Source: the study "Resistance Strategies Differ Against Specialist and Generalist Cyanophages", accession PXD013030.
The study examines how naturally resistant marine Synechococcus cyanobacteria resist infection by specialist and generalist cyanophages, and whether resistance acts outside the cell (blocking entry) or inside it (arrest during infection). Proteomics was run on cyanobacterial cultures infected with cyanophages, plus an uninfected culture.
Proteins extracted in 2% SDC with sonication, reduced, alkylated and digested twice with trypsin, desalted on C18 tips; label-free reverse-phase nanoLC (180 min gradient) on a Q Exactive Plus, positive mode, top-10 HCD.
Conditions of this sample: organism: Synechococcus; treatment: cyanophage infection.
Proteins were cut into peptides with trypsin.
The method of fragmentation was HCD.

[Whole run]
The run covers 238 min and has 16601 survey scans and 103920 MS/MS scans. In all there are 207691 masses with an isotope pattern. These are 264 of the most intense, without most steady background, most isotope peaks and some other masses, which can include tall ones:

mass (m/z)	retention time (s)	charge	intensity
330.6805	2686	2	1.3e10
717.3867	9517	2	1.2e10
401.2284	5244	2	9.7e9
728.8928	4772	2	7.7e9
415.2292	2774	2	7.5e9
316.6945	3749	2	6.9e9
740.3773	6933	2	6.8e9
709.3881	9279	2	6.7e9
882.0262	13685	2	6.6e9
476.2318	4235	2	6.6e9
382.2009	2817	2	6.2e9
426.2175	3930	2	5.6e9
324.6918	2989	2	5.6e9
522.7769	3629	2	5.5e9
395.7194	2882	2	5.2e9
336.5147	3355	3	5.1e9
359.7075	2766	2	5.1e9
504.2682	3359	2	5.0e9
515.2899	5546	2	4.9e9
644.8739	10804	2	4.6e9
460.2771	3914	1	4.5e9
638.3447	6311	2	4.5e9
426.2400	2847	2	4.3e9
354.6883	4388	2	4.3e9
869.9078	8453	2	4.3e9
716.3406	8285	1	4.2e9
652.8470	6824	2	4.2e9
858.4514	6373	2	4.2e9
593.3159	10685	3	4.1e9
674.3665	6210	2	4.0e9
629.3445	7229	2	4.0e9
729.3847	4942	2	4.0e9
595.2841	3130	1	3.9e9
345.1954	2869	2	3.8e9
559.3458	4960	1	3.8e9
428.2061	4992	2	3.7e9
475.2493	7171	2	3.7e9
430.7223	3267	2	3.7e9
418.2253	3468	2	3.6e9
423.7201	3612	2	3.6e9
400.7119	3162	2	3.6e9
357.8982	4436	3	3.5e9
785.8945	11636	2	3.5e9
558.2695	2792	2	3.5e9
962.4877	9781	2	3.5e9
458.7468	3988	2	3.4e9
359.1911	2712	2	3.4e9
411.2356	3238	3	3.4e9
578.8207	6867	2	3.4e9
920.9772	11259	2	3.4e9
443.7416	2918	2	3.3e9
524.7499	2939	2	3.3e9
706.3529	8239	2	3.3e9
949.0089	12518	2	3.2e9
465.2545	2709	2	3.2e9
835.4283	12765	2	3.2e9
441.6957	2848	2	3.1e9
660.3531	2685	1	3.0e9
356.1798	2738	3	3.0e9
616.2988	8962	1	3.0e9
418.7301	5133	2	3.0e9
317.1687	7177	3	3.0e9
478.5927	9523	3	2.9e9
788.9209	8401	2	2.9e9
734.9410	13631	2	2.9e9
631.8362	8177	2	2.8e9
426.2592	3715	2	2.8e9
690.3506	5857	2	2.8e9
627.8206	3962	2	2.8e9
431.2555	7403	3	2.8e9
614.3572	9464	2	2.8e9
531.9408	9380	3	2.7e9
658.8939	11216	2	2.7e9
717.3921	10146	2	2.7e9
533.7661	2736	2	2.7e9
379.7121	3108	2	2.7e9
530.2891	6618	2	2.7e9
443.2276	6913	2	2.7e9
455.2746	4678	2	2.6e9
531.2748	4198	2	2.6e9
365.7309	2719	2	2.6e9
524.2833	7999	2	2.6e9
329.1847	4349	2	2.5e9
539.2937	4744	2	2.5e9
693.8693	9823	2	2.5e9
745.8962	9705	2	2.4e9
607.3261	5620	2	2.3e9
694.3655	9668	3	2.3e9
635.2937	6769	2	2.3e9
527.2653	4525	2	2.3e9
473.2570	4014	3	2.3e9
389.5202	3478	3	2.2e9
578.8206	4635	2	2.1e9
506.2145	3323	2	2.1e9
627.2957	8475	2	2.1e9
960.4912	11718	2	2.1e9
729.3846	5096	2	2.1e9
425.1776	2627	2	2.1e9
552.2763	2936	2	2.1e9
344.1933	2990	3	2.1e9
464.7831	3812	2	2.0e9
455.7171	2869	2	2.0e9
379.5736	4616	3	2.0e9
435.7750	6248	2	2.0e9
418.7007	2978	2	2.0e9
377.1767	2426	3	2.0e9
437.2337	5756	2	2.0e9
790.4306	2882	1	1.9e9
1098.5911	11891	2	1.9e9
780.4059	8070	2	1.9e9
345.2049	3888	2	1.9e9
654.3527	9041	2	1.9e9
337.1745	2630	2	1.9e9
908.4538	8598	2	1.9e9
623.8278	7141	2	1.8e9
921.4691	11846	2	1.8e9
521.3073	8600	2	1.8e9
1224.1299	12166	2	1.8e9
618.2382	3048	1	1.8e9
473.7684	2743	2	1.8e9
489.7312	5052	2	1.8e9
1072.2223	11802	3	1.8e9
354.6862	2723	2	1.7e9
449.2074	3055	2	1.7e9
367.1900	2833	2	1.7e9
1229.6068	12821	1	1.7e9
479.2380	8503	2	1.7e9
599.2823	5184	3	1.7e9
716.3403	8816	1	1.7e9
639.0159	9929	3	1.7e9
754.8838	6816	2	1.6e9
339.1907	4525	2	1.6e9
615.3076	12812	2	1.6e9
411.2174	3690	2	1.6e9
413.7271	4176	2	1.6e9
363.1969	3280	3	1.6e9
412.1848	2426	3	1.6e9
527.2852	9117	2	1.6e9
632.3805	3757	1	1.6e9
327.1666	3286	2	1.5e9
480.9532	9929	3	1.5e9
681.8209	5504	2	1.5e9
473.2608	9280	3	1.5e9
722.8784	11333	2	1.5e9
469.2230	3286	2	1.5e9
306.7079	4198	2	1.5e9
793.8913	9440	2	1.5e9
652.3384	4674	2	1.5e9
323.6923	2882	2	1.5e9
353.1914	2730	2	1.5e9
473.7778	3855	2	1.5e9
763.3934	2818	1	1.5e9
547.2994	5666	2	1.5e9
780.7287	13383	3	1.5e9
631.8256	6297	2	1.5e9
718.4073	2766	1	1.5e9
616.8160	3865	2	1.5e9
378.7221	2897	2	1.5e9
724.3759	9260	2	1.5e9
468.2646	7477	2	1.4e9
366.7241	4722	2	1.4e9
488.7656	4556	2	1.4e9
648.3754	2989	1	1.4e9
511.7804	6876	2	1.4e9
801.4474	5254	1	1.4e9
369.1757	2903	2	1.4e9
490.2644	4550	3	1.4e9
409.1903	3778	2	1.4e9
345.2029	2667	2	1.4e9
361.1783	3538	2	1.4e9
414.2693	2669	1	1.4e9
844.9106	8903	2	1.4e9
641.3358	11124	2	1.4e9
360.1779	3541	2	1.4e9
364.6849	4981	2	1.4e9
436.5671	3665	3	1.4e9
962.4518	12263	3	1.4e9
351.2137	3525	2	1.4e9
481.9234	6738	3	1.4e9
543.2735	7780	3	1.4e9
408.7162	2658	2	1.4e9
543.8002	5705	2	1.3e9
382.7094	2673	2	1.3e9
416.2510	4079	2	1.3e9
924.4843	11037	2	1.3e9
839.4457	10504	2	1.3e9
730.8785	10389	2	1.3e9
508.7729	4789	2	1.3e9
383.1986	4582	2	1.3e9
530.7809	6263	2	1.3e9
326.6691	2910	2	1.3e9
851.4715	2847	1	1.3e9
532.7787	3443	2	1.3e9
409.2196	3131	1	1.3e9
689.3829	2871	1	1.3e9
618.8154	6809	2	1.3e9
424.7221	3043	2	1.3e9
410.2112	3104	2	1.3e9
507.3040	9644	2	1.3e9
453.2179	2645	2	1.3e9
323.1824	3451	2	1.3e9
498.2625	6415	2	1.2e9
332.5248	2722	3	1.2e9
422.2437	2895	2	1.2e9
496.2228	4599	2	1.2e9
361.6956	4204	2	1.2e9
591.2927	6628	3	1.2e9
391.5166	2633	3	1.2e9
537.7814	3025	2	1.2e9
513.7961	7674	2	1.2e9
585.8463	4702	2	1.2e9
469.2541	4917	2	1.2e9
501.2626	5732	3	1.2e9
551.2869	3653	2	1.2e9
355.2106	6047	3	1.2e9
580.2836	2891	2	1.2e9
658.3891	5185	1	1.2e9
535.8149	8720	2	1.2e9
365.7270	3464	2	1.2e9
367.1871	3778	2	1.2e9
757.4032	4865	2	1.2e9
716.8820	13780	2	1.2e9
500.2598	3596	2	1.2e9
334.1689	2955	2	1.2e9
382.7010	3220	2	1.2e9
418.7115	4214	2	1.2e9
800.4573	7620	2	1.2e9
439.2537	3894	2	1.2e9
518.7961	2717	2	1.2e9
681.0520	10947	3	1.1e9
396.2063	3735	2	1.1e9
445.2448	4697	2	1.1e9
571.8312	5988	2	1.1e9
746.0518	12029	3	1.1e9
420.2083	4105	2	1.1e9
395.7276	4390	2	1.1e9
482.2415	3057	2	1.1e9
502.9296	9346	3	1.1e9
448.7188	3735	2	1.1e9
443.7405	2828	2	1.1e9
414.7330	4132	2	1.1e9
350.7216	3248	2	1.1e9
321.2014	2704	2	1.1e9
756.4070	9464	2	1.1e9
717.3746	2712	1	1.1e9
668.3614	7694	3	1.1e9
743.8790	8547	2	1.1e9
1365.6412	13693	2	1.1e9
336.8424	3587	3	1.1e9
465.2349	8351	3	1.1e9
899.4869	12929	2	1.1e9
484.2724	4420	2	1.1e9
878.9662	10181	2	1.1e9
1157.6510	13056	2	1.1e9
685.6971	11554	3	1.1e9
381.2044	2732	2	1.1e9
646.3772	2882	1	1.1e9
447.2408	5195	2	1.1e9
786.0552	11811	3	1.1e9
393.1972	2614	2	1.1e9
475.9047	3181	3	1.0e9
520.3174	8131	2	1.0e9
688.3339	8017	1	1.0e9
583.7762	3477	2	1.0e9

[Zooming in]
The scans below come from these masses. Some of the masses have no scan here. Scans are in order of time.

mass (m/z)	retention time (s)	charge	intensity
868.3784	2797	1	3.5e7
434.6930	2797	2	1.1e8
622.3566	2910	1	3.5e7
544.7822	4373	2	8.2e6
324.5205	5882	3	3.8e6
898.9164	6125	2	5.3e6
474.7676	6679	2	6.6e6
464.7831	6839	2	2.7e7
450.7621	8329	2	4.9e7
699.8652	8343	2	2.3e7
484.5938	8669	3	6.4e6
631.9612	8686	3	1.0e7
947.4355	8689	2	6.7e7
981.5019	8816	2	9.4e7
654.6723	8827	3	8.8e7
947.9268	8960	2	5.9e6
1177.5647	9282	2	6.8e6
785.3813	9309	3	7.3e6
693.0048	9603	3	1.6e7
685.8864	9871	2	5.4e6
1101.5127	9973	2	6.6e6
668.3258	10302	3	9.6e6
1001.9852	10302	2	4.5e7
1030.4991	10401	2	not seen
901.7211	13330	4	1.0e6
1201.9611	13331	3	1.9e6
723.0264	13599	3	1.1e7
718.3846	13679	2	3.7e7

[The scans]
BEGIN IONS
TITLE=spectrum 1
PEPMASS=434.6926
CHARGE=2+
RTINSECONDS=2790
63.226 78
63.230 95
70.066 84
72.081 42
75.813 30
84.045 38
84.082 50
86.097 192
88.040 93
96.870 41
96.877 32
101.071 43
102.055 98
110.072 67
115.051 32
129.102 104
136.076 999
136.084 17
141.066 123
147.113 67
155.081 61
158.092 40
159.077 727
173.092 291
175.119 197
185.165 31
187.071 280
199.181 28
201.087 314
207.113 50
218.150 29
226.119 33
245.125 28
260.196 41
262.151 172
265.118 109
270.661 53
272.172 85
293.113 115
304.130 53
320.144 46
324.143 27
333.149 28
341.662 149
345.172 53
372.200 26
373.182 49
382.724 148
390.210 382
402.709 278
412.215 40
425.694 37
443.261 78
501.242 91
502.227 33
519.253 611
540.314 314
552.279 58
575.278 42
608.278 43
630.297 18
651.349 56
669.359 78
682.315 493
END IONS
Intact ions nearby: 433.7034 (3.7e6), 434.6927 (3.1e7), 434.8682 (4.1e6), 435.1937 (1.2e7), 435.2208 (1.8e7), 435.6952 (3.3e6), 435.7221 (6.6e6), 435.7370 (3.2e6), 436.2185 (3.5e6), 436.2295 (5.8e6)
Identified fragments: 84.05 imm E-H2O | 88.04 a(1) | 101.07 imm Q | 102.06 imm E | 136.08 imm Y | 158.09 y(1)-NH3 | 159.08 a(2) | 175.12 y(1) | 187.07 b(2) | 245.13 y(2)-NH3 | 262.15 y(2) | 265.12 int(YE-CO) | 293.11 int(YE) | 333.15 y(5)-NH3++ | 341.66 y(5)++ | 372.20 y(3)-H2O | 373.18 y(3)-NH3 | 390.21 y(3) | 501.24 y(4)-H2O | 502.23 y(4)-NH3 | 519.25 y(4) | 682.32 y(5)
Peptide candidates: {"DAYEQSR": "very high, 99%"}

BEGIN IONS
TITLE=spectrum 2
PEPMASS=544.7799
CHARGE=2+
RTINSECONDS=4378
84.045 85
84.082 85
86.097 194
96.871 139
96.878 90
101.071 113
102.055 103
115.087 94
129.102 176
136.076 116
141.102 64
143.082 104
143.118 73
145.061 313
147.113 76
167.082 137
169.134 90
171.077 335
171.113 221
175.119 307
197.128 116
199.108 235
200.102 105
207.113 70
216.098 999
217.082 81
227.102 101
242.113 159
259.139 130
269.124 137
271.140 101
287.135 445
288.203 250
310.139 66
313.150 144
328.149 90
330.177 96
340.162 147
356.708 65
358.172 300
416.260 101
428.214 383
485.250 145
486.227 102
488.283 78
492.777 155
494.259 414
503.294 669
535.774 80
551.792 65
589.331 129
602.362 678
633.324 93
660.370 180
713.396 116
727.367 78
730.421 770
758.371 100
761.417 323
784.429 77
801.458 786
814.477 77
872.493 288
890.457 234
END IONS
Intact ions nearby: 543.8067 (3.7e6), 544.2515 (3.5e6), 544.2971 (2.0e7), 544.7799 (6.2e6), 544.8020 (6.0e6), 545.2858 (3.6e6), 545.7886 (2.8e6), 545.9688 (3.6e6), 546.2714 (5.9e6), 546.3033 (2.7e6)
Identified fragments: 84.05 imm E-H2O | 86.10 imm L/I | 102.06 imm E | 171.11 a(2) | 175.12 y(1) | 199.11 b(2) | 288.20 y(2) | 310.14 b(3)-H2O | 328.15 b(3) | 485.25 y(9)-H2O++ | 488.28 y(4) | 494.26 y(9)++ | 535.77 parent-H2O++ | 589.33 y(5) | 660.37 y(6) | 761.42 y(7) | 890.46 y(8)
Peptide candidates: {"TPETATAELR": "high, 90%"}

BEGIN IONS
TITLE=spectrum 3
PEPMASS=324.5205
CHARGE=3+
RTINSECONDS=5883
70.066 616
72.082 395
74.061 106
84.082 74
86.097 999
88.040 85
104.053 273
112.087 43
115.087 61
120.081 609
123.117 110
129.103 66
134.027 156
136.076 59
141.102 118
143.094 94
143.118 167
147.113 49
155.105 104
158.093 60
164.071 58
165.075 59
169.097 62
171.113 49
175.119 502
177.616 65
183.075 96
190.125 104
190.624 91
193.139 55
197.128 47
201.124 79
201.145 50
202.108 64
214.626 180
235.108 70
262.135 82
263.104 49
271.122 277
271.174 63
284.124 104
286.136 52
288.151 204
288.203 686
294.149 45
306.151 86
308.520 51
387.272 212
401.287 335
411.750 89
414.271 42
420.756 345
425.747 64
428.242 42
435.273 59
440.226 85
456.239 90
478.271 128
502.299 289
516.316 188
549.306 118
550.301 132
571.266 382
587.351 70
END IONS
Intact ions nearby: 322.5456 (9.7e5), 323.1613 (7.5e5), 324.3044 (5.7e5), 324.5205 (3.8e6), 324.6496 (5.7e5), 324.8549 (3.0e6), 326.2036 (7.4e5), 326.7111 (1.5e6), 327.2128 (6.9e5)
Identified fragments: 70.07 imm P | 86.10 imm L/I | 88.04 imm D | 104.05 imm M | 112.09 imm R-NH3 | 141.10 int(PA-CO) | 158.09 y(1)-NH3 | 169.10 int(PA) | 175.12 y(1) | 201.15 y(3)++ | 271.12 b(2)-NH3 | 271.17 y(2)-NH3 | 284.12 int(PAD) | 286.14 b(5)++ | 288.15 b(2) | 288.20 y(2) | 401.29 y(3) | 411.75 y(7)-H2O++ | 420.76 y(7)++ | 428.24 a(4) | 440.23 int(RPAD) | 456.24 b(4) | 516.32 y(4) | 571.27 b(5) | 587.35 y(5)
Peptide candidates: {"MRPADLIR": "very high, 99%"}

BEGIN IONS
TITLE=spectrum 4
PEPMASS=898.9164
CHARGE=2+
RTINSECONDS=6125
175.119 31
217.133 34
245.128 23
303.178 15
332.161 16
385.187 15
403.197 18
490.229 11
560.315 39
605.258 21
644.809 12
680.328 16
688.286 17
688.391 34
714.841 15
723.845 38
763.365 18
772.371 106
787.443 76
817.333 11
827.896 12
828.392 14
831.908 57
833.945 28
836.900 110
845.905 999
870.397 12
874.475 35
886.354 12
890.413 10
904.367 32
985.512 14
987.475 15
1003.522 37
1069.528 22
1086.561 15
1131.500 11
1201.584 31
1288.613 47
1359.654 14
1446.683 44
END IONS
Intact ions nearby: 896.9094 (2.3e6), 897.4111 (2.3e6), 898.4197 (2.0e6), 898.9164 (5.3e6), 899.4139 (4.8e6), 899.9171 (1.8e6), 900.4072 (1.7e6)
Identified fragments: -
Peptide candidates: no reliable match

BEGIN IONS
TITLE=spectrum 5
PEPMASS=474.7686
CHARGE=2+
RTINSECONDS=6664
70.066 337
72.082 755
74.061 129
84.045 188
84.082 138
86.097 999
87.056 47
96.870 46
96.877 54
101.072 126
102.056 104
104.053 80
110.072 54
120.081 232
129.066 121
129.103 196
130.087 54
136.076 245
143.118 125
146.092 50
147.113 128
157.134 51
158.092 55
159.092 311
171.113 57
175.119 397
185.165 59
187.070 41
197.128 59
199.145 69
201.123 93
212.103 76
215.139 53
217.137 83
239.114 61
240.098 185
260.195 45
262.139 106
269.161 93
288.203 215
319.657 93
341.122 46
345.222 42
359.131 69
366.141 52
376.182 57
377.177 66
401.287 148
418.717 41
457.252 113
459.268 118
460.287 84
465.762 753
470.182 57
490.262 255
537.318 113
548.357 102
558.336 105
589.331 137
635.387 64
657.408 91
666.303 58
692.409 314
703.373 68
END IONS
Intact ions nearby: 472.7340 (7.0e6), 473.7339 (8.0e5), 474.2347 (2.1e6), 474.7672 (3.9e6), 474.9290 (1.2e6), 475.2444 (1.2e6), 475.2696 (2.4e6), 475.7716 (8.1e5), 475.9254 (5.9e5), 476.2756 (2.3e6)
Identified fragments: 84.05 imm Q-NH3 | 86.10 imm L/I | 101.07 a(1) | 120.08 imm F | 158.09 y(1)-NH3 | 175.12 y(1) | 239.11 b(2)-H2O | 240.10 b(2)-NH3 | 288.20 y(2) | 401.29 y(3) | 465.76 parent-H2O++ | 548.36 y(4) | 635.39 y(5) | 692.41 y(6)
Peptide candidates: {"QQGSFLLR": "very high, 99%"}

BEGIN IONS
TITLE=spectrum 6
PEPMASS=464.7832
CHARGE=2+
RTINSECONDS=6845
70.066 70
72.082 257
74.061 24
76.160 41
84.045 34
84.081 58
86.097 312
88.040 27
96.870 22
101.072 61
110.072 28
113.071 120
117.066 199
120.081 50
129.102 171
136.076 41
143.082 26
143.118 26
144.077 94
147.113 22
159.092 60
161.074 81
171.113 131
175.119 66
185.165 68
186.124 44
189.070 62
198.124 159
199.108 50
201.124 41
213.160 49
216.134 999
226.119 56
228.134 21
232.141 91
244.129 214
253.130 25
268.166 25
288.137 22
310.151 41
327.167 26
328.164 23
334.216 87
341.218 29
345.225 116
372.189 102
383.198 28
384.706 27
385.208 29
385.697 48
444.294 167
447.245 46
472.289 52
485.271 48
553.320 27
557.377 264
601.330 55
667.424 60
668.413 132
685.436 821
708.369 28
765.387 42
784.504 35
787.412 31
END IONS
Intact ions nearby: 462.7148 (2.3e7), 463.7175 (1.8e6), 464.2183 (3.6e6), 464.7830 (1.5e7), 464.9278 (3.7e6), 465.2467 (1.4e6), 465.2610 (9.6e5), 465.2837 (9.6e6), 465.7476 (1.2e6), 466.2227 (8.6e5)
Identified fragments: 72.08 imm V | 84.05 imm Q-NH3 | 86.10 imm L/I | 101.07 imm Q | 117.07 a(1) | 143.12 int(LG-CO) | 171.11 int(LG) | 175.12 y(1) | 185.17 int(LV-CO) | 213.16 int(LV) | 216.13 a(2) | 226.12 b(2)-H2O | 228.13 int(VQ) | 232.14 y(2) | 244.13 b(2) | 341.22 int(VQL) | 345.23 y(3) | 372.19 b(3) | 444.29 y(4) | 485.27 b(4) | 557.38 y(5) | 668.41 y(6)-NH3 | 685.44 y(6) | 784.50 y(7)
Peptide candidates: {"[Carbamidomethyl]-SVQLVLGR": "high, 85%"}

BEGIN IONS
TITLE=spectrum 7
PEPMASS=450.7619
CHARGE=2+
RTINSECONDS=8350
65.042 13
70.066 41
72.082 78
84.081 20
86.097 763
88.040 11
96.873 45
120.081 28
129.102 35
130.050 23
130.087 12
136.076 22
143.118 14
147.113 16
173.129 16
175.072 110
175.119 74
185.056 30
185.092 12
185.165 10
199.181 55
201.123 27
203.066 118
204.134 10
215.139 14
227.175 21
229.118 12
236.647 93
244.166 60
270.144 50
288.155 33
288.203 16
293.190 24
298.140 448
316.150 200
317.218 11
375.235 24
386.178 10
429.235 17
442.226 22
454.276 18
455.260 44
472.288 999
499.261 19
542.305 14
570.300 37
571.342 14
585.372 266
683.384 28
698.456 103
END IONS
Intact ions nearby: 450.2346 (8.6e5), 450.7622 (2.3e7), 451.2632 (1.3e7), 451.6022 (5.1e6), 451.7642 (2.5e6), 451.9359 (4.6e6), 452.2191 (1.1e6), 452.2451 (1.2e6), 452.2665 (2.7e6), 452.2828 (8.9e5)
Identified fragments: 70.07 imm P | 86.10 imm L/I | 88.04 a(1) | 173.13 int(SL-CO) | 175.07 a(2) | 175.12 y(1) | 185.06 b(2)-H2O | 185.09 int(PS) | 199.18 int(LL-CO) | 201.12 int(SL) | 203.07 b(2) | 227.18 int(LL) | 236.65 y(4)++ | 288.16 a(3) | 288.20 y(2) | 293.19 y(5)++ | 298.14 b(3)-H2O | 316.15 b(3) | 375.24 y(3) | 429.24 b(4) | 454.28 y(4)-H2O | 455.26 y(4)-NH3 | 472.29 y(4) | 585.37 y(5) | 698.46 y(6)
Peptide candidates: {"DSLLPSIR": "very high, 99%"}

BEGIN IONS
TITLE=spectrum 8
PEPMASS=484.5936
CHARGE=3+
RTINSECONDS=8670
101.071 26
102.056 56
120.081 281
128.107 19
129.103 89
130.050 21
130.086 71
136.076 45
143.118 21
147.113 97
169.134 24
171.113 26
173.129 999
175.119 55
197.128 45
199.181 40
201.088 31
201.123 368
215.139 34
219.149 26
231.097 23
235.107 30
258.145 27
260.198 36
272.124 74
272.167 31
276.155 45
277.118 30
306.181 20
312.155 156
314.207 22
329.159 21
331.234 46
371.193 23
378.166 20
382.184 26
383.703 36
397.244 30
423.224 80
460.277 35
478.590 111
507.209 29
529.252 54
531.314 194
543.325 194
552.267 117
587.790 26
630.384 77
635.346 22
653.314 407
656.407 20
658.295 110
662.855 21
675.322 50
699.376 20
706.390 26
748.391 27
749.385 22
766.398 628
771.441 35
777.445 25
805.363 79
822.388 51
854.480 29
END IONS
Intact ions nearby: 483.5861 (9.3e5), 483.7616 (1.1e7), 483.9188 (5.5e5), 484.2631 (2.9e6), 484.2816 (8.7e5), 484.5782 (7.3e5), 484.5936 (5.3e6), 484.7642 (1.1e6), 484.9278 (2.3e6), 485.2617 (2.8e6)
Identified fragments: 101.07 a(1) | 102.06 imm E | 120.08 imm F | 129.10 y(1)-H2O | 130.09 y(1)-NH3 | 147.11 y(1) | 260.20 y(2) | 272.12 int(AEA) | 314.21 y(3)-NH3 | 329.16 b(5)-H2O++ | 331.23 y(3) | 371.19 int(VAEA) | 382.18 b(3)-NH3 | 460.28 y(4) | 478.59 parent-H2O+++ | 529.25 b(4)-NH3 | 531.31 y(5) | 552.27 b(9)-H2O++ | 587.79 b(10)-H2O++ | 630.38 y(6) | 658.30 b(5)-NH3 | 675.32 b(5) | 777.45 y(7) | 805.36 b(6)-NH3 | 822.39 b(6)
Peptide candidates: {"QNRFEFVAEAIK": "very high, 99%"}

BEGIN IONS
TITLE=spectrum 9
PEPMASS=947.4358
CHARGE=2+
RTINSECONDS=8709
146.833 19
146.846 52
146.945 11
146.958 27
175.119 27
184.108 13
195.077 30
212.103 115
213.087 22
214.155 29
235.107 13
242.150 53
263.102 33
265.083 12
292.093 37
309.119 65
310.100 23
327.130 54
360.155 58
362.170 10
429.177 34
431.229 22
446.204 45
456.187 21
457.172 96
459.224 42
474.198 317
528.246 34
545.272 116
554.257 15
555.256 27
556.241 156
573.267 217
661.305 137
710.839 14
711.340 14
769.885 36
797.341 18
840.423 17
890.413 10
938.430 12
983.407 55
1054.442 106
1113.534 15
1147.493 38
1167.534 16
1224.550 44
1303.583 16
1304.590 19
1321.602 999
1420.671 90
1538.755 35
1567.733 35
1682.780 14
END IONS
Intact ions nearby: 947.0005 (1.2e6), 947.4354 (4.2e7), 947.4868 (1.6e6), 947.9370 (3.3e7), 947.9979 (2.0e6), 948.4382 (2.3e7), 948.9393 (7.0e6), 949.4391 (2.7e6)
Identified fragments: 175.12 y(1) | 184.11 a(2) | 195.08 b(2)-NH3 | 212.10 b(2) | 213.09 int(PD) | 235.11 int(DF-CO) | 242.15 int(GIA) | 263.10 int(DF) | 309.12 b(3)-H2O | 310.10 b(3)-NH3 | 327.13 b(3) | 360.16 int(PDF) | 362.17 int(DFV) | 446.20 a(4) | 456.19 b(4)-H2O | 457.17 b(4)-NH3 | 459.22 int(PDFV) | 474.20 b(4) | 545.27 a(5) | 554.26 y(4) | 555.26 b(5)-H2O | 556.24 b(5)-NH3 | 573.27 b(5) | 661.31 y(12)++ | 710.84 y(13)++ | 711.34 y(13)++ iso1 | 797.34 y(6) | 840.42 b(8) | 890.41 y(16)++ | 938.43 parent-H2O++ | 983.41 y(8) | 1054.44 y(9) | 1167.53 y(10) | 1224.55 y(11) | 1303.58 y(12)-H2O | 1304.59 y(12)-H2O iso1 | 1321.60 y(12) | 1420.67 y(13) | 1567.73 y(14) | 1682.78 y(15)
Peptide candidates: {"NPDFVPGIAGENETYDR": "very high, 99%"}

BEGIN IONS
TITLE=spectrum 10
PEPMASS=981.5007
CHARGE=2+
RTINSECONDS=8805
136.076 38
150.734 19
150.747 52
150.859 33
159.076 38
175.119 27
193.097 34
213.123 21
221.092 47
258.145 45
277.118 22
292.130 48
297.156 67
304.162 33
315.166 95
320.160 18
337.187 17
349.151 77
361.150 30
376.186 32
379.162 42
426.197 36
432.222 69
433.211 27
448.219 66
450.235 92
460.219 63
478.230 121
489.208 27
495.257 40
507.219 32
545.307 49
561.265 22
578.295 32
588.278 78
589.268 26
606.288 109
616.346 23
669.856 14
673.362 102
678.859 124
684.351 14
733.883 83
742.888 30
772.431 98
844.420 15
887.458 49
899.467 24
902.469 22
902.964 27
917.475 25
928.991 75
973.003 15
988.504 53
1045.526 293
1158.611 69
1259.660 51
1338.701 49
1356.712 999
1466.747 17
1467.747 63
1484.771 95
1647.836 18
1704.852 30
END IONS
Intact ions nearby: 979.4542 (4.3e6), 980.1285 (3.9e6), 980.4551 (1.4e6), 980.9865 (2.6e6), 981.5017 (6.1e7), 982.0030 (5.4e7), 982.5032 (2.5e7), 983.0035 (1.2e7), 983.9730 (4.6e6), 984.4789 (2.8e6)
Identified fragments: 136.08 imm Y | 159.08 b(2) | 175.12 y(1) | 193.10 int(GY-CO) | 221.09 int(GY) | 258.15 b(3) | 292.13 int(YQ) | 297.16 b(4)-H2O | 304.16 y(2) | 315.17 b(4) | 320.16 int(VGY) | 349.15 int(GYQ) | 432.22 y(3) | 448.22 int(VGYQ) | 450.24 a(5) | 460.22 b(5)-H2O | 478.23 b(5) | 545.31 y(4) | 578.30 a(6) | 588.28 b(6)-H2O | 589.27 b(6)-NH3 | 606.29 b(6) | 616.35 y(5) | 669.86 y(13)-H2O++ | 673.36 y(6) | 678.86 y(13)++ | 733.88 y(14)-H2O++ | 742.89 y(14)++ | 772.43 y(7) | 844.42 y(16)-NH3++ | 887.46 y(8) | 899.47 b(9)-H2O | 902.47 y(17)++ | 902.96 y(17)++ iso1 | 917.48 b(9) | 988.50 y(9) | 1045.53 y(10) | 1158.61 y(11) | 1259.66 y(12) | 1338.70 y(13)-H2O | 1356.71 y(13) | 1466.75 y(14)-H2O | 1467.75 y(14)-NH3 | 1484.77 y(14) | 1647.84 y(15) | 1704.85 y(16)
Peptide candidates: {"SAVGYQPTLGTDVGALQER": "very high, 99%"}

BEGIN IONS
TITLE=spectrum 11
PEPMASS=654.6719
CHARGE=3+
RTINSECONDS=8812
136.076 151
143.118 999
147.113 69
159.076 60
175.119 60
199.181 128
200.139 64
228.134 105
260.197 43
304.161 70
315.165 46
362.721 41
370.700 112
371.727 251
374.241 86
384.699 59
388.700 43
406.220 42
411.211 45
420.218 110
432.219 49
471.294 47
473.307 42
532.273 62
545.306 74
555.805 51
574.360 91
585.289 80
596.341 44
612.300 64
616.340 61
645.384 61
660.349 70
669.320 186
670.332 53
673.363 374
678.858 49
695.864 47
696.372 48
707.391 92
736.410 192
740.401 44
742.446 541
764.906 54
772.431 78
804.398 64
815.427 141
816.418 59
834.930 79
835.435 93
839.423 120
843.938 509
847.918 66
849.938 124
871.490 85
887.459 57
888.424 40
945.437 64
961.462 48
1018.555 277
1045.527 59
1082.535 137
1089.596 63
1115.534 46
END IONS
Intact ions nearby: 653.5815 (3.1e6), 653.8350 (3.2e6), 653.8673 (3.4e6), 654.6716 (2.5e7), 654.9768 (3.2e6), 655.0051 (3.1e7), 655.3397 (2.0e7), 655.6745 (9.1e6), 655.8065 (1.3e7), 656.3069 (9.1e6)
The same neutral mass as scan 10, at another charge and at about the same time. The peaks in common include scan 10's y(3), y(4), y(5), y(6), y(7), y(8), y(10) and y(13)++.
Identified fragments: 136.08 imm Y | 159.08 b(2) | 175.12 y(1) | 228.13 int(AVG) | 304.16 y(2) | 315.17 b(4) | 432.22 y(3) | 545.31 y(4) | 585.29 int(PTLGTD) | 616.34 y(5) | 673.36 y(6) | 678.86 y(13)++ | 772.43 y(7) | 887.46 y(8) | 1045.53 y(10)
Peptide candidates: {"SAVGYQPTLGTDVGALQER": "very high, 99%"}

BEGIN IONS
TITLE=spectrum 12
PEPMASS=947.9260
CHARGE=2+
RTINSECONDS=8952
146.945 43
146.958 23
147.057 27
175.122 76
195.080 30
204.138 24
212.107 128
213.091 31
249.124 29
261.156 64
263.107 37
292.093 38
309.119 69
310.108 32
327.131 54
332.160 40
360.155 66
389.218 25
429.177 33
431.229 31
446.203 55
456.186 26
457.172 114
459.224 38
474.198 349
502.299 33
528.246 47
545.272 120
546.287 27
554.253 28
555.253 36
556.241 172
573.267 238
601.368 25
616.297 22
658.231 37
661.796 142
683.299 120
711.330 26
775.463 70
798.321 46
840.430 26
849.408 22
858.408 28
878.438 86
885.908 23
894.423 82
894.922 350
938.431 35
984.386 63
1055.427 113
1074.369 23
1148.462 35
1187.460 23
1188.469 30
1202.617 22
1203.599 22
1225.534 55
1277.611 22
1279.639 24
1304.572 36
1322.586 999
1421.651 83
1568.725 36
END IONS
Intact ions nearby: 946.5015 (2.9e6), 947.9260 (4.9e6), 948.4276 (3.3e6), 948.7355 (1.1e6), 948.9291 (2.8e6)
Against scan 9, the neutral mass is about 0.98 Da heavier. The peaks in common include scan 9's b(2), b(3), b(4), b(5), b(8), y(1) and y(4). Shifted by that mass: that scan's y(6) to 798.32, y(8) to 984.39, y(9) to 1055.43, y(11) to 1225.53, y(12) to 1322.59.
Identified fragments: 175.12 y(1) | 212.11 b(2) | 309.12 b(3)-H2O | 327.13 b(3) | 360.16 int(PDF) | 446.20 a(4) | 456.19 b(4)-H2O | 457.17 b(4)-NH3 | 459.22 int(PDFV) | 474.20 b(4) | 545.27 a(5) | 554.25 y(4) | 555.25 b(5)-H2O | 556.24 b(5)-NH3 | 573.27 b(5) | 661.80 y(12)++ | 683.30 y(5) | 711.33 y(13)++ | 798.32 y(6) | 840.43 b(8) | 984.39 y(8) | 1055.43 y(9) | 1225.53 y(11) | 1304.57 y(12)-H2O | 1322.59 y(12) | 1421.65 y(13) | 1568.73 y(14)
Peptide candidates: {"NPDFVPGIAGEN[Deamidated]ETYDR": "very high, 99%"}

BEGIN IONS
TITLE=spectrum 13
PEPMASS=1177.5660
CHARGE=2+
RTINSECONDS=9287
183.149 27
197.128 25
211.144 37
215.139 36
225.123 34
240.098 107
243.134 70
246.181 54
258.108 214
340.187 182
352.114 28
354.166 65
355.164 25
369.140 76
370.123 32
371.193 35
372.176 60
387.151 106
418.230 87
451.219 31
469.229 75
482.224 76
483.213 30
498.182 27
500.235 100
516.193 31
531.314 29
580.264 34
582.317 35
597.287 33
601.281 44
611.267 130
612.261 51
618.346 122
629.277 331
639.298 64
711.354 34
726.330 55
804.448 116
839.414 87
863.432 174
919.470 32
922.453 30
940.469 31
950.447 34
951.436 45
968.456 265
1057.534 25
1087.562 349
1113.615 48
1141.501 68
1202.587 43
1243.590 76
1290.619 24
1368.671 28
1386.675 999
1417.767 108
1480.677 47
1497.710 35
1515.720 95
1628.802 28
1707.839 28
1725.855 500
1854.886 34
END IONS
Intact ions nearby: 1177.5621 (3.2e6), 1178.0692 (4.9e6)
Identified fragments: 183.15 int(PL-CO) | 211.14 int(PL) | 215.14 a(2) | 225.12 b(2)-H2O | 240.10 int(EQ-H2O) | 243.13 b(2) | 246.18 y(2) | 258.11 int(EQ) | 340.19 int(EPL) | 354.17 b(3)-H2O | 355.16 int(QEP) | 369.14 int(EQE-H2O) | 371.19 int(IEQ) | 372.18 b(3) | 387.15 int(EQE) | 418.23 y(4) | 469.23 int(EPLE) | 482.22 b(4)-H2O | 483.21 b(4)-NH3 | 500.24 b(4) | 531.31 y(5) | 601.28 a(5) | 611.27 b(5)-H2O | 618.35 y(6) | 629.28 b(5) | 639.30 int(PLEPSD) | 726.33 b(6) | 804.45 y(8) | 839.41 b(7) | 863.43 y(17)++ | 919.47 y(9) | 950.45 b(8)-H2O | 951.44 b(8)-NH3 | 968.46 b(8) | 1087.56 y(11) | 1202.59 y(12) | 1368.67 y(14)-H2O | 1386.68 y(14) | 1497.71 y(15)-H2O | 1515.72 y(15) | 1628.80 y(16) | 1707.84 y(17)-H2O | 1725.86 y(17) | 1854.89 y(18)
Peptide candidates: {"EIEQEPLEPSDPADSVSLGDVK": "very high, 99%"}

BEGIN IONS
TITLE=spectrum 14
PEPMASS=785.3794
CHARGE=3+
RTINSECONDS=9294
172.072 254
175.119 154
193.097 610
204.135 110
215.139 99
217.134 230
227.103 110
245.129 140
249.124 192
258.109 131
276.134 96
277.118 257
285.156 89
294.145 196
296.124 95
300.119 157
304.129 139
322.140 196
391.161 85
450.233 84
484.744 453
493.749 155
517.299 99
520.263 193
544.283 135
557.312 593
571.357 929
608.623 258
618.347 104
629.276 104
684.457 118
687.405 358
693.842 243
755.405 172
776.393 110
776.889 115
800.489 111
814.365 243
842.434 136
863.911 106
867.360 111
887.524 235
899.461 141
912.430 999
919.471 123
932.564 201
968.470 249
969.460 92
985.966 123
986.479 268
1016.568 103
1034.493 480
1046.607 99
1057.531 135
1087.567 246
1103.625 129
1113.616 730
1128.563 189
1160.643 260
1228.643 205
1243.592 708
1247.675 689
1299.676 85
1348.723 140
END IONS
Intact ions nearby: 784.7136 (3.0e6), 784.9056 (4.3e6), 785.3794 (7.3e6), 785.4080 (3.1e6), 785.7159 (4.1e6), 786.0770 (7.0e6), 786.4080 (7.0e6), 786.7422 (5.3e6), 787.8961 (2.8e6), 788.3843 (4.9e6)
The same neutral mass as scan 13, in a different charge state and at about the same time. Shared peaks include scan 13's b(5), b(8), y(6), y(9) and y(11).
Identified fragments: 215.14 a(2) | 544.28 y(11)++ | 618.35 y(6) | 629.28 b(5) | 693.84 y(14)++ | 919.47 y(9) | 968.47 b(8) | 1087.57 y(11)
Peptide candidates: {"EIEQEPLEPSDPADSVSLGDVK": "low, 60%"}

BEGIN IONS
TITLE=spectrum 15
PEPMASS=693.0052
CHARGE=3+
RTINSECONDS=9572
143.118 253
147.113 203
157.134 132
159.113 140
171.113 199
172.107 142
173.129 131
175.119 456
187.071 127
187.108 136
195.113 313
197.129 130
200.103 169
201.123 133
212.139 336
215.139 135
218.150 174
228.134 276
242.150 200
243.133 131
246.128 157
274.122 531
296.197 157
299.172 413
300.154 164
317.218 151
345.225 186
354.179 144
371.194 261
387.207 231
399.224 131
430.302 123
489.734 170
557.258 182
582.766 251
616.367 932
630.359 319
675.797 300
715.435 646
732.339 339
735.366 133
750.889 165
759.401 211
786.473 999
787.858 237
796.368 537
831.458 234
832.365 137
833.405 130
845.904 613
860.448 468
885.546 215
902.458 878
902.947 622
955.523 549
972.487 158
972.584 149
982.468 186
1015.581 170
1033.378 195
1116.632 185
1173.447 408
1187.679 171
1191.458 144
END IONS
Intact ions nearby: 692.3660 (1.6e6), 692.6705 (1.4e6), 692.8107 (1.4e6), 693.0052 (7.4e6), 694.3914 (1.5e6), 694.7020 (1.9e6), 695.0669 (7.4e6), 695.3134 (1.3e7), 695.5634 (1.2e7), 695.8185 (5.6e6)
Identified fragments: 175.12 y(1) | 246.13 a(2) | 274.12 b(2) | 300.15 int(IAD) | 371.19 int(IADA) | 387.21 b(3) | 489.73 y(7)++ | 582.77 y(9)++ | 675.80 y(11)++ | 732.34 y(12)++ | 735.37 b(13)++ | 787.86 y(13)-NH3++ | 796.37 y(13)++ | 845.90 y(14)++ | 982.47 y(16)++
Peptide candidates: {"LC[Carbamidomethyl]LVQIADADDRVC[Carbamidomethyl]C[Carbamidomethyl]IR": "very high, 99%"}

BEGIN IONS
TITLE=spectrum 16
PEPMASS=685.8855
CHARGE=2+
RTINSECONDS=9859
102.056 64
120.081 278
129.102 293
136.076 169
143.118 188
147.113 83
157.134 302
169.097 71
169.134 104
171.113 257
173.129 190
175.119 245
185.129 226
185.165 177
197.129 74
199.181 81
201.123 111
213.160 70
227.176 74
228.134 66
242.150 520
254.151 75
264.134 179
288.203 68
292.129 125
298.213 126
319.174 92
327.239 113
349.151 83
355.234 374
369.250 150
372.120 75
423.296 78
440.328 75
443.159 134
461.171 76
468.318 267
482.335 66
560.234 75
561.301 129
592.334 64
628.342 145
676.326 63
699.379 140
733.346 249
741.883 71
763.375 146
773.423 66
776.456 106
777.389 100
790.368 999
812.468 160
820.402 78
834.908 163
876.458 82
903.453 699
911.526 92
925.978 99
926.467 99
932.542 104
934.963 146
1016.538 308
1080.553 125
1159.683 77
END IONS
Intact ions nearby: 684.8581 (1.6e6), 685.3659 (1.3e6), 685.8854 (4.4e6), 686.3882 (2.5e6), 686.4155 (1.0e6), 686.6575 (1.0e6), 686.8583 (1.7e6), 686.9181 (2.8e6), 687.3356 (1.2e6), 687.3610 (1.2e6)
Identified fragments: 102.06 imm E | 143.12 a(2) | 157.13 int(AL-CO) | 171.11 b(2) | 175.12 y(1) | 185.13 int(AL) | 199.18 int(LL-CO) | 227.18 int(LL) | 228.13 int(LGG) | 242.15 b(3) | 298.21 int(ALL) | 319.17 y(3) | 327.24 a(4) | 355.23 b(4) | 468.32 b(5) | 561.30 y(5) | 676.33 y(6) | 733.35 y(7) | 790.37 y(8) | 903.45 y(9) | 1016.54 y(10)
Peptide candidates: {"AVALLLGGDIEGSR": "very high, 99%"}

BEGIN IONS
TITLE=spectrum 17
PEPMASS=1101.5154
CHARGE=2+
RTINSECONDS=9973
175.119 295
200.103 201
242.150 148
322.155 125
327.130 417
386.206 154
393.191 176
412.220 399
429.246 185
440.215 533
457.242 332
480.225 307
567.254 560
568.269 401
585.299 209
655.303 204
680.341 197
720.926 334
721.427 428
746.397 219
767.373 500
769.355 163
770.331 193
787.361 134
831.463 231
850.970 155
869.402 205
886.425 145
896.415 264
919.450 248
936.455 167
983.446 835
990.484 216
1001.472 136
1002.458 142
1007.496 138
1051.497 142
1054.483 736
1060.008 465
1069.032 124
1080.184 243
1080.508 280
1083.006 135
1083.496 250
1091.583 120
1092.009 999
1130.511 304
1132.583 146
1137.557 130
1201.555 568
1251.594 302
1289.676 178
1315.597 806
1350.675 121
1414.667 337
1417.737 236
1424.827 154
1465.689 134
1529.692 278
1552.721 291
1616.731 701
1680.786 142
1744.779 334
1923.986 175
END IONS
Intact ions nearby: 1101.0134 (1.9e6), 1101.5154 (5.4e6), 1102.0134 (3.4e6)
Identified fragments: 175.12 y(1) | 200.10 b(2) | 242.15 int(LQ) | 322.16 y(2) | 327.13 b(4)-NH3 | 386.21 int(SGLQ) | 393.19 y(3) | 429.25 a(5) | 440.22 b(5)-NH3 | 457.24 b(5) | 480.23 y(4) | 567.25 y(5) | 568.27 b(6)-NH3 | 585.30 b(6) | 655.30 b(7)-NH3 | 680.34 y(6) | 767.37 y(7) | 769.36 b(8)-H2O | 770.33 b(8)-NH3 | 787.36 b(8) | 869.40 b(9)-NH3 | 886.43 b(9) | 896.42 y(8) | 919.45 y(9)-CH4SO | 983.45 y(9) | 990.48 y(10)-CH4SO | 1001.47 y(19)++ | 1054.48 y(10) | 1092.01 parent-H2O++ | 1130.51 b(11)-NH3 | 1137.56 y(11)-CH4SO | 1201.56 y(11) | 1251.59 y(12)-CH4SO | 1315.60 y(12) | 1350.68 y(13)-CH4SO | 1414.67 y(13) | 1465.69 y(14)-CH4SO | 1529.69 y(14) | 1552.72 y(15)-CH4SO | 1616.73 y(15) | 1680.79 y(16)-CH4SO | 1744.78 y(16)
Peptide candidates: {"QASGLQSDVNFASESLSSAM[Oxidation]R isolated at M+1": "very high, 99%"}

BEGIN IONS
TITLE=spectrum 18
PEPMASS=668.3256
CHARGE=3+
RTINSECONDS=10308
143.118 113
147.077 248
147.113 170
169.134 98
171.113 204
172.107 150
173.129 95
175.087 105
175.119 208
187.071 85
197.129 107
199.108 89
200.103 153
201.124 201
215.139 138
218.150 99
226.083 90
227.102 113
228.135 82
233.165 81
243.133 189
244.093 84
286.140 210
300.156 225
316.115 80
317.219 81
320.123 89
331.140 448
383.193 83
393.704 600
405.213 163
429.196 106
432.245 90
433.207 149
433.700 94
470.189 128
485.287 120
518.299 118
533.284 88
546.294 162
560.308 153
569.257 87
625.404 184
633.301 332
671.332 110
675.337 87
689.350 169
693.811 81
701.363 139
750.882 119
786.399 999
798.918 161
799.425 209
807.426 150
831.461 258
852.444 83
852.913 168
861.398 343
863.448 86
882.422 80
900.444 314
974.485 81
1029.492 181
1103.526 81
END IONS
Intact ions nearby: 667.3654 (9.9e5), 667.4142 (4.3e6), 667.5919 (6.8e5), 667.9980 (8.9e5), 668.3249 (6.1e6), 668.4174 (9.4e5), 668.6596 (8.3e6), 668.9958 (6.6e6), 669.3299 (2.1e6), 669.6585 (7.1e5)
Identified fragments: 143.12 a(2) | 147.11 y(1) | 171.11 b(2) | 187.07 int(AD) | 199.11 int(PE-CO) | 201.12 y(2)-NH3 | 215.14 int(IE-CO) | 218.15 y(2) | 226.08 int(EN-H2O) | 227.10 int(PE) | 243.13 int(IE) | 244.09 int(EN) | 286.14 b(3) | 300.16 int(ADI) | 316.12 int(EAD) | 317.22 y(3) | 320.12 int(GDF) | 393.70 y(7)++ | 405.21 a(4) | 429.20 int(IEAD) | 432.25 y(4) | 433.21 b(4) | 470.19 int(ENPE) | 518.30 a(5) | 546.29 b(5) | 560.31 y(5) | 569.26 int(PEQDV) | 671.33 y(6)-H2O | 675.34 b(6) | 689.35 y(6) | 786.40 y(7) | 861.40 b(8) | 900.44 y(8) | 974.49 b(9) | 1029.49 y(9) | 1103.53 b(10)
Peptide candidates: {"LGDFIEADIENPEQDVAK": "very high, 99%"}

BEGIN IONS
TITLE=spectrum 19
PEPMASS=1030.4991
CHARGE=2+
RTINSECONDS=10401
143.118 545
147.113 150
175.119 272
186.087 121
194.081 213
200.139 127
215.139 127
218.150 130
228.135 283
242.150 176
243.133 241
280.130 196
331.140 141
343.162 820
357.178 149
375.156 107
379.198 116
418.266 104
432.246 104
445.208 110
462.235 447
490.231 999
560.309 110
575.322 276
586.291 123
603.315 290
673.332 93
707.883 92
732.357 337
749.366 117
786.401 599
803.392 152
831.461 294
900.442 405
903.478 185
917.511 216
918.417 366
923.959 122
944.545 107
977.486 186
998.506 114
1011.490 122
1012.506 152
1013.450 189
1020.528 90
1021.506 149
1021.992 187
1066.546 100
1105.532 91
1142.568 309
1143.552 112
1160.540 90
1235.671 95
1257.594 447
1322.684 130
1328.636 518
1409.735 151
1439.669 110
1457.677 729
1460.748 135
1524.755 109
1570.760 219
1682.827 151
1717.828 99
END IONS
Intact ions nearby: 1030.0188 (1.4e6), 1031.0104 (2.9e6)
Compared with scan 18, this peptide measures about 57.03 Da heavier. Shared peaks include that scan's y(1), y(2), y(4), y(5), y(7) and y(8). Moved by the same mass: that scan's b(2) to 228.14, b(3) to 343.16, b(4) to 490.23, b(5) to 603.32, b(6) to 732.36.
Identified fragments: 143.12 a(1) | 147.11 y(1) | 200.14 a(2) | 215.14 int(IE-CO) | 218.15 y(2) | 228.14 b(2) | 243.13 int(IE) | 343.16 b(3) | 357.18 int(IEN) | 432.25 y(4) | 462.24 a(4) | 490.23 b(4) | 560.31 y(5) | 575.32 a(5) | 603.32 b(5) | 732.36 b(6) | 786.40 y(7) | 803.39 b(7) | 900.44 y(8) | 918.42 b(8) | 1021.99 parent-NH3++ | 1142.57 y(10) | 1160.54 b(10) | 1257.59 y(11) | 1328.64 y(12) | 1439.67 y(13)-H2O | 1457.68 y(13) | 1570.76 y(14) | 1717.83 y(15)
Peptide candidates: {"[Carbamidomethyl]-LGDFIEADIENPEQDVAK": "moderate, 70%"}

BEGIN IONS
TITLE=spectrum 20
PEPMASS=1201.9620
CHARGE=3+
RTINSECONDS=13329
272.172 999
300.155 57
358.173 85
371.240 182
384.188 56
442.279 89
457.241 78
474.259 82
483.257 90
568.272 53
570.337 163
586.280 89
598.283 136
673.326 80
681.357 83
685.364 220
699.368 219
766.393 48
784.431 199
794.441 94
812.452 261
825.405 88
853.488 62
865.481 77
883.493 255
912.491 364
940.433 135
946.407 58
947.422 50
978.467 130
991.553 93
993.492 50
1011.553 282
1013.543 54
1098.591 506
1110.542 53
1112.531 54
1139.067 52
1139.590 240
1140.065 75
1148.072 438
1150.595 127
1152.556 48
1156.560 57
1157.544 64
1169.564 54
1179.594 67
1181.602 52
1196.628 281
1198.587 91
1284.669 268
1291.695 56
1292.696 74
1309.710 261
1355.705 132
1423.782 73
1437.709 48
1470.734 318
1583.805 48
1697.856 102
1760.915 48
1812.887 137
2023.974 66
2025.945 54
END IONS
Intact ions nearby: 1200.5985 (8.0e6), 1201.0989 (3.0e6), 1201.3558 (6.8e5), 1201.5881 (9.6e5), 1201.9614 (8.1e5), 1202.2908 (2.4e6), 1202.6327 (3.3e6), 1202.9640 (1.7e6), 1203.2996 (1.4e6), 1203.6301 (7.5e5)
Identified fragments: 272.17 y(2) | 300.16 int(AVE) | 358.17 b(4) | 371.24 y(3) | 384.19 int(PATN) | 442.28 y(4) | 457.24 b(5) | 483.26 int(PATNV) | 568.27 b(6)-H2O | 570.34 y(5) | 586.28 b(6) | 598.28 int(PATNVD) | 681.36 b(7)-H2O | 685.36 y(6) | 699.37 b(7) | 784.43 y(7) | 794.44 b(8)-H2O | 812.45 b(8) | 865.48 b(9)-H2O | 883.49 b(9) | 912.49 y(8) | 1011.55 b(10) | 1098.59 y(10) | 1139.07 y(22)-H2O++ | 1148.07 y(22)++ | 1179.59 b(12)-NH3 | 1196.63 b(12) | 1284.67 y(11) | 1291.70 b(13)-H2O | 1292.70 b(13)-NH3 | 1309.71 b(13) | 1355.71 y(12) | 1470.73 y(13) | 1583.81 y(14) | 1697.86 y(16) | 1812.89 y(17)
Peptide candidates: {"SAQAVELLAQQGIPATNVDGGIDAWSVQVDQAVPR": "high, 90%"}

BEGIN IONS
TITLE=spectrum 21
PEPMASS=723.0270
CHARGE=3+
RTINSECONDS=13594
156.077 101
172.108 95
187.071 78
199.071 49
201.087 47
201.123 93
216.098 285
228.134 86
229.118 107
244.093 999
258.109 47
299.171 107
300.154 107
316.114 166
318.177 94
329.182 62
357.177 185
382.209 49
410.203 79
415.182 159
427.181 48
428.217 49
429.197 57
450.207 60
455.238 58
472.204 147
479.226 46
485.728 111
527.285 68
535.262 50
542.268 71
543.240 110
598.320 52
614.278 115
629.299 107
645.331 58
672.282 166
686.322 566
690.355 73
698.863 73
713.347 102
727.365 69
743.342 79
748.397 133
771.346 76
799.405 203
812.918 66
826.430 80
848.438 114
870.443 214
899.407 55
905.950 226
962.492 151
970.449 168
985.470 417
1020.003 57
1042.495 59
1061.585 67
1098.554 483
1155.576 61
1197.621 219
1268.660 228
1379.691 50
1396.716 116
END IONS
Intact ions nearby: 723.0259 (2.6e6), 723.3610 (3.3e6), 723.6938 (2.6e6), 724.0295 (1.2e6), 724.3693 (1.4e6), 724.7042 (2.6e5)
Identified fragments: 187.07 int(DA) | 201.09 int(AE) | 201.12 int(DI-CO) | 216.10 a(2) | 228.13 int(VQ) | 229.12 int(DI) | 244.09 b(2) | 299.17 int(VQA) | 300.15 int(IDA) | 316.11 int(DAE) | 318.18 y(4) | 329.18 a(3) | 357.18 b(3) | 415.18 int(DIDA) | 428.22 int(AEVQ) | 429.20 int(IDAE) | 455.24 y(5) | 472.20 b(4) | 542.27 y(6) | 543.24 b(5) | 629.30 y(7) | 672.28 b(6) | 686.32 y(8) | 690.36 y(15)-NH3++ | 698.86 y(15)++ | 748.40 y(16)++ | 771.35 b(7) | 799.41 y(9) | 812.92 y(17)++ | 848.44 y(18)++ | 870.44 y(10) | 899.41 b(8) | 905.95 y(19)++ | 962.49 y(20)++ | 970.45 b(9) | 985.47 y(11) | 1020.00 y(21)++ | 1098.55 y(12) | 1197.62 y(13) | 1268.66 y(14) | 1379.69 y(15)-NH3 | 1396.72 y(15)
Peptide candidates: {"[Carbamidomethyl]-ADIDAEVQAVIDAIGSSHGGGK": "moderate, 80%"}

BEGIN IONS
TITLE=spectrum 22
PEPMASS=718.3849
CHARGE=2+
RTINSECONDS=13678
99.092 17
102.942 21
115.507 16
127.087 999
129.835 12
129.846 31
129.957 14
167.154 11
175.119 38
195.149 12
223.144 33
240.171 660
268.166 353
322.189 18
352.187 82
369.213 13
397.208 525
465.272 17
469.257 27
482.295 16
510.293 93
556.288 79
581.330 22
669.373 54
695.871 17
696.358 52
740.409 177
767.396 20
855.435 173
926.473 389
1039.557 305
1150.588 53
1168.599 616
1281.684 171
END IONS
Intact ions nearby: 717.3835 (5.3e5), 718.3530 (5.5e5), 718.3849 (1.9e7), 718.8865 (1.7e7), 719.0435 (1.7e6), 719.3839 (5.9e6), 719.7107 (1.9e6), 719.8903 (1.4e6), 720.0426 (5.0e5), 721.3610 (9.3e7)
Identified fragments: 127.09 a(1) | 175.12 y(1) | 240.17 a(2) | 268.17 b(2) | 322.19 y(2) | 369.21 a(3) | 397.21 b(3) | 469.26 y(3) | 482.30 a(4) | 510.29 b(4) | 556.29 y(4) | 581.33 b(5) | 669.37 y(5) | 696.36 b(6) | 740.41 y(6) | 767.40 b(7) | 855.44 y(7) | 926.47 y(8) | 1039.56 y(9) | 1150.59 y(10)-H2O | 1168.60 y(10) | 1281.68 y(11)
Peptide candidates: {"[Carbamidomethyl]-PLEIADALSFFR": "moderate, 75%"}

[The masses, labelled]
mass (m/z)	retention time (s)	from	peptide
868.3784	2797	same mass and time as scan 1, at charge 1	DAYEQSR
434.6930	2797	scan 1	DAYEQSR
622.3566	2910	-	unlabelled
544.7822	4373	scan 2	TPETATAELR
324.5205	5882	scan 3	MRPADLIR
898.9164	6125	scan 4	unlabelled
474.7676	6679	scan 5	QQGSFLLR
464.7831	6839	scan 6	[Carbamidomethyl]-SVQLVLGR
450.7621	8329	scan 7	DSLLPSIR
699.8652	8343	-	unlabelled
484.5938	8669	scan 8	QNRFEFVAEAIK
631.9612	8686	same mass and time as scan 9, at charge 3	NPDFVPGIAGENETYDR
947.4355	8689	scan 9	NPDFVPGIAGENETYDR
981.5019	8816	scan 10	SAVGYQPTLGTDVGALQER
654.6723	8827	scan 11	SAVGYQPTLGTDVGALQER
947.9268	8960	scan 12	NPDFVPGIAGEN[Deamidated]ETYDR
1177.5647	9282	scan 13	EIEQEPLEPSDPADSVSLGDVK
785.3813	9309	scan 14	EIEQEPLEPSDPADSVSLGDVK (uncertain)
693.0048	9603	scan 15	LC[Carbamidomethyl]LVQIADADDRVC[Carbamidomethyl]C[Carbamidomethyl]IR
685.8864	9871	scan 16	AVALLLGGDIEGSR
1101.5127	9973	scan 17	QASGLQSDVNFASESLSSAM[Oxidation]R isolated at M+1
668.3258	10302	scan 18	LGDFIEADIENPEQDVAK
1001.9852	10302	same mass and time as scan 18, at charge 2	LGDFIEADIENPEQDVAK
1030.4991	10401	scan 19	[Carbamidomethyl]-LGDFIEADIENPEQDVAK (uncertain)
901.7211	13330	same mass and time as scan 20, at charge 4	SAQAVELLAQQGIPATNVDGGIDAWSVQVDQAVPR
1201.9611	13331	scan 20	SAQAVELLAQQGIPATNVDGGIDAWSVQVDQAVPR
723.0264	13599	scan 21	[Carbamidomethyl]-ADIDAEVQAVIDAIGSSHGGGK (uncertain)
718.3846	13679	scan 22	[Carbamidomethyl]-PLEIADALSFFR (uncertain)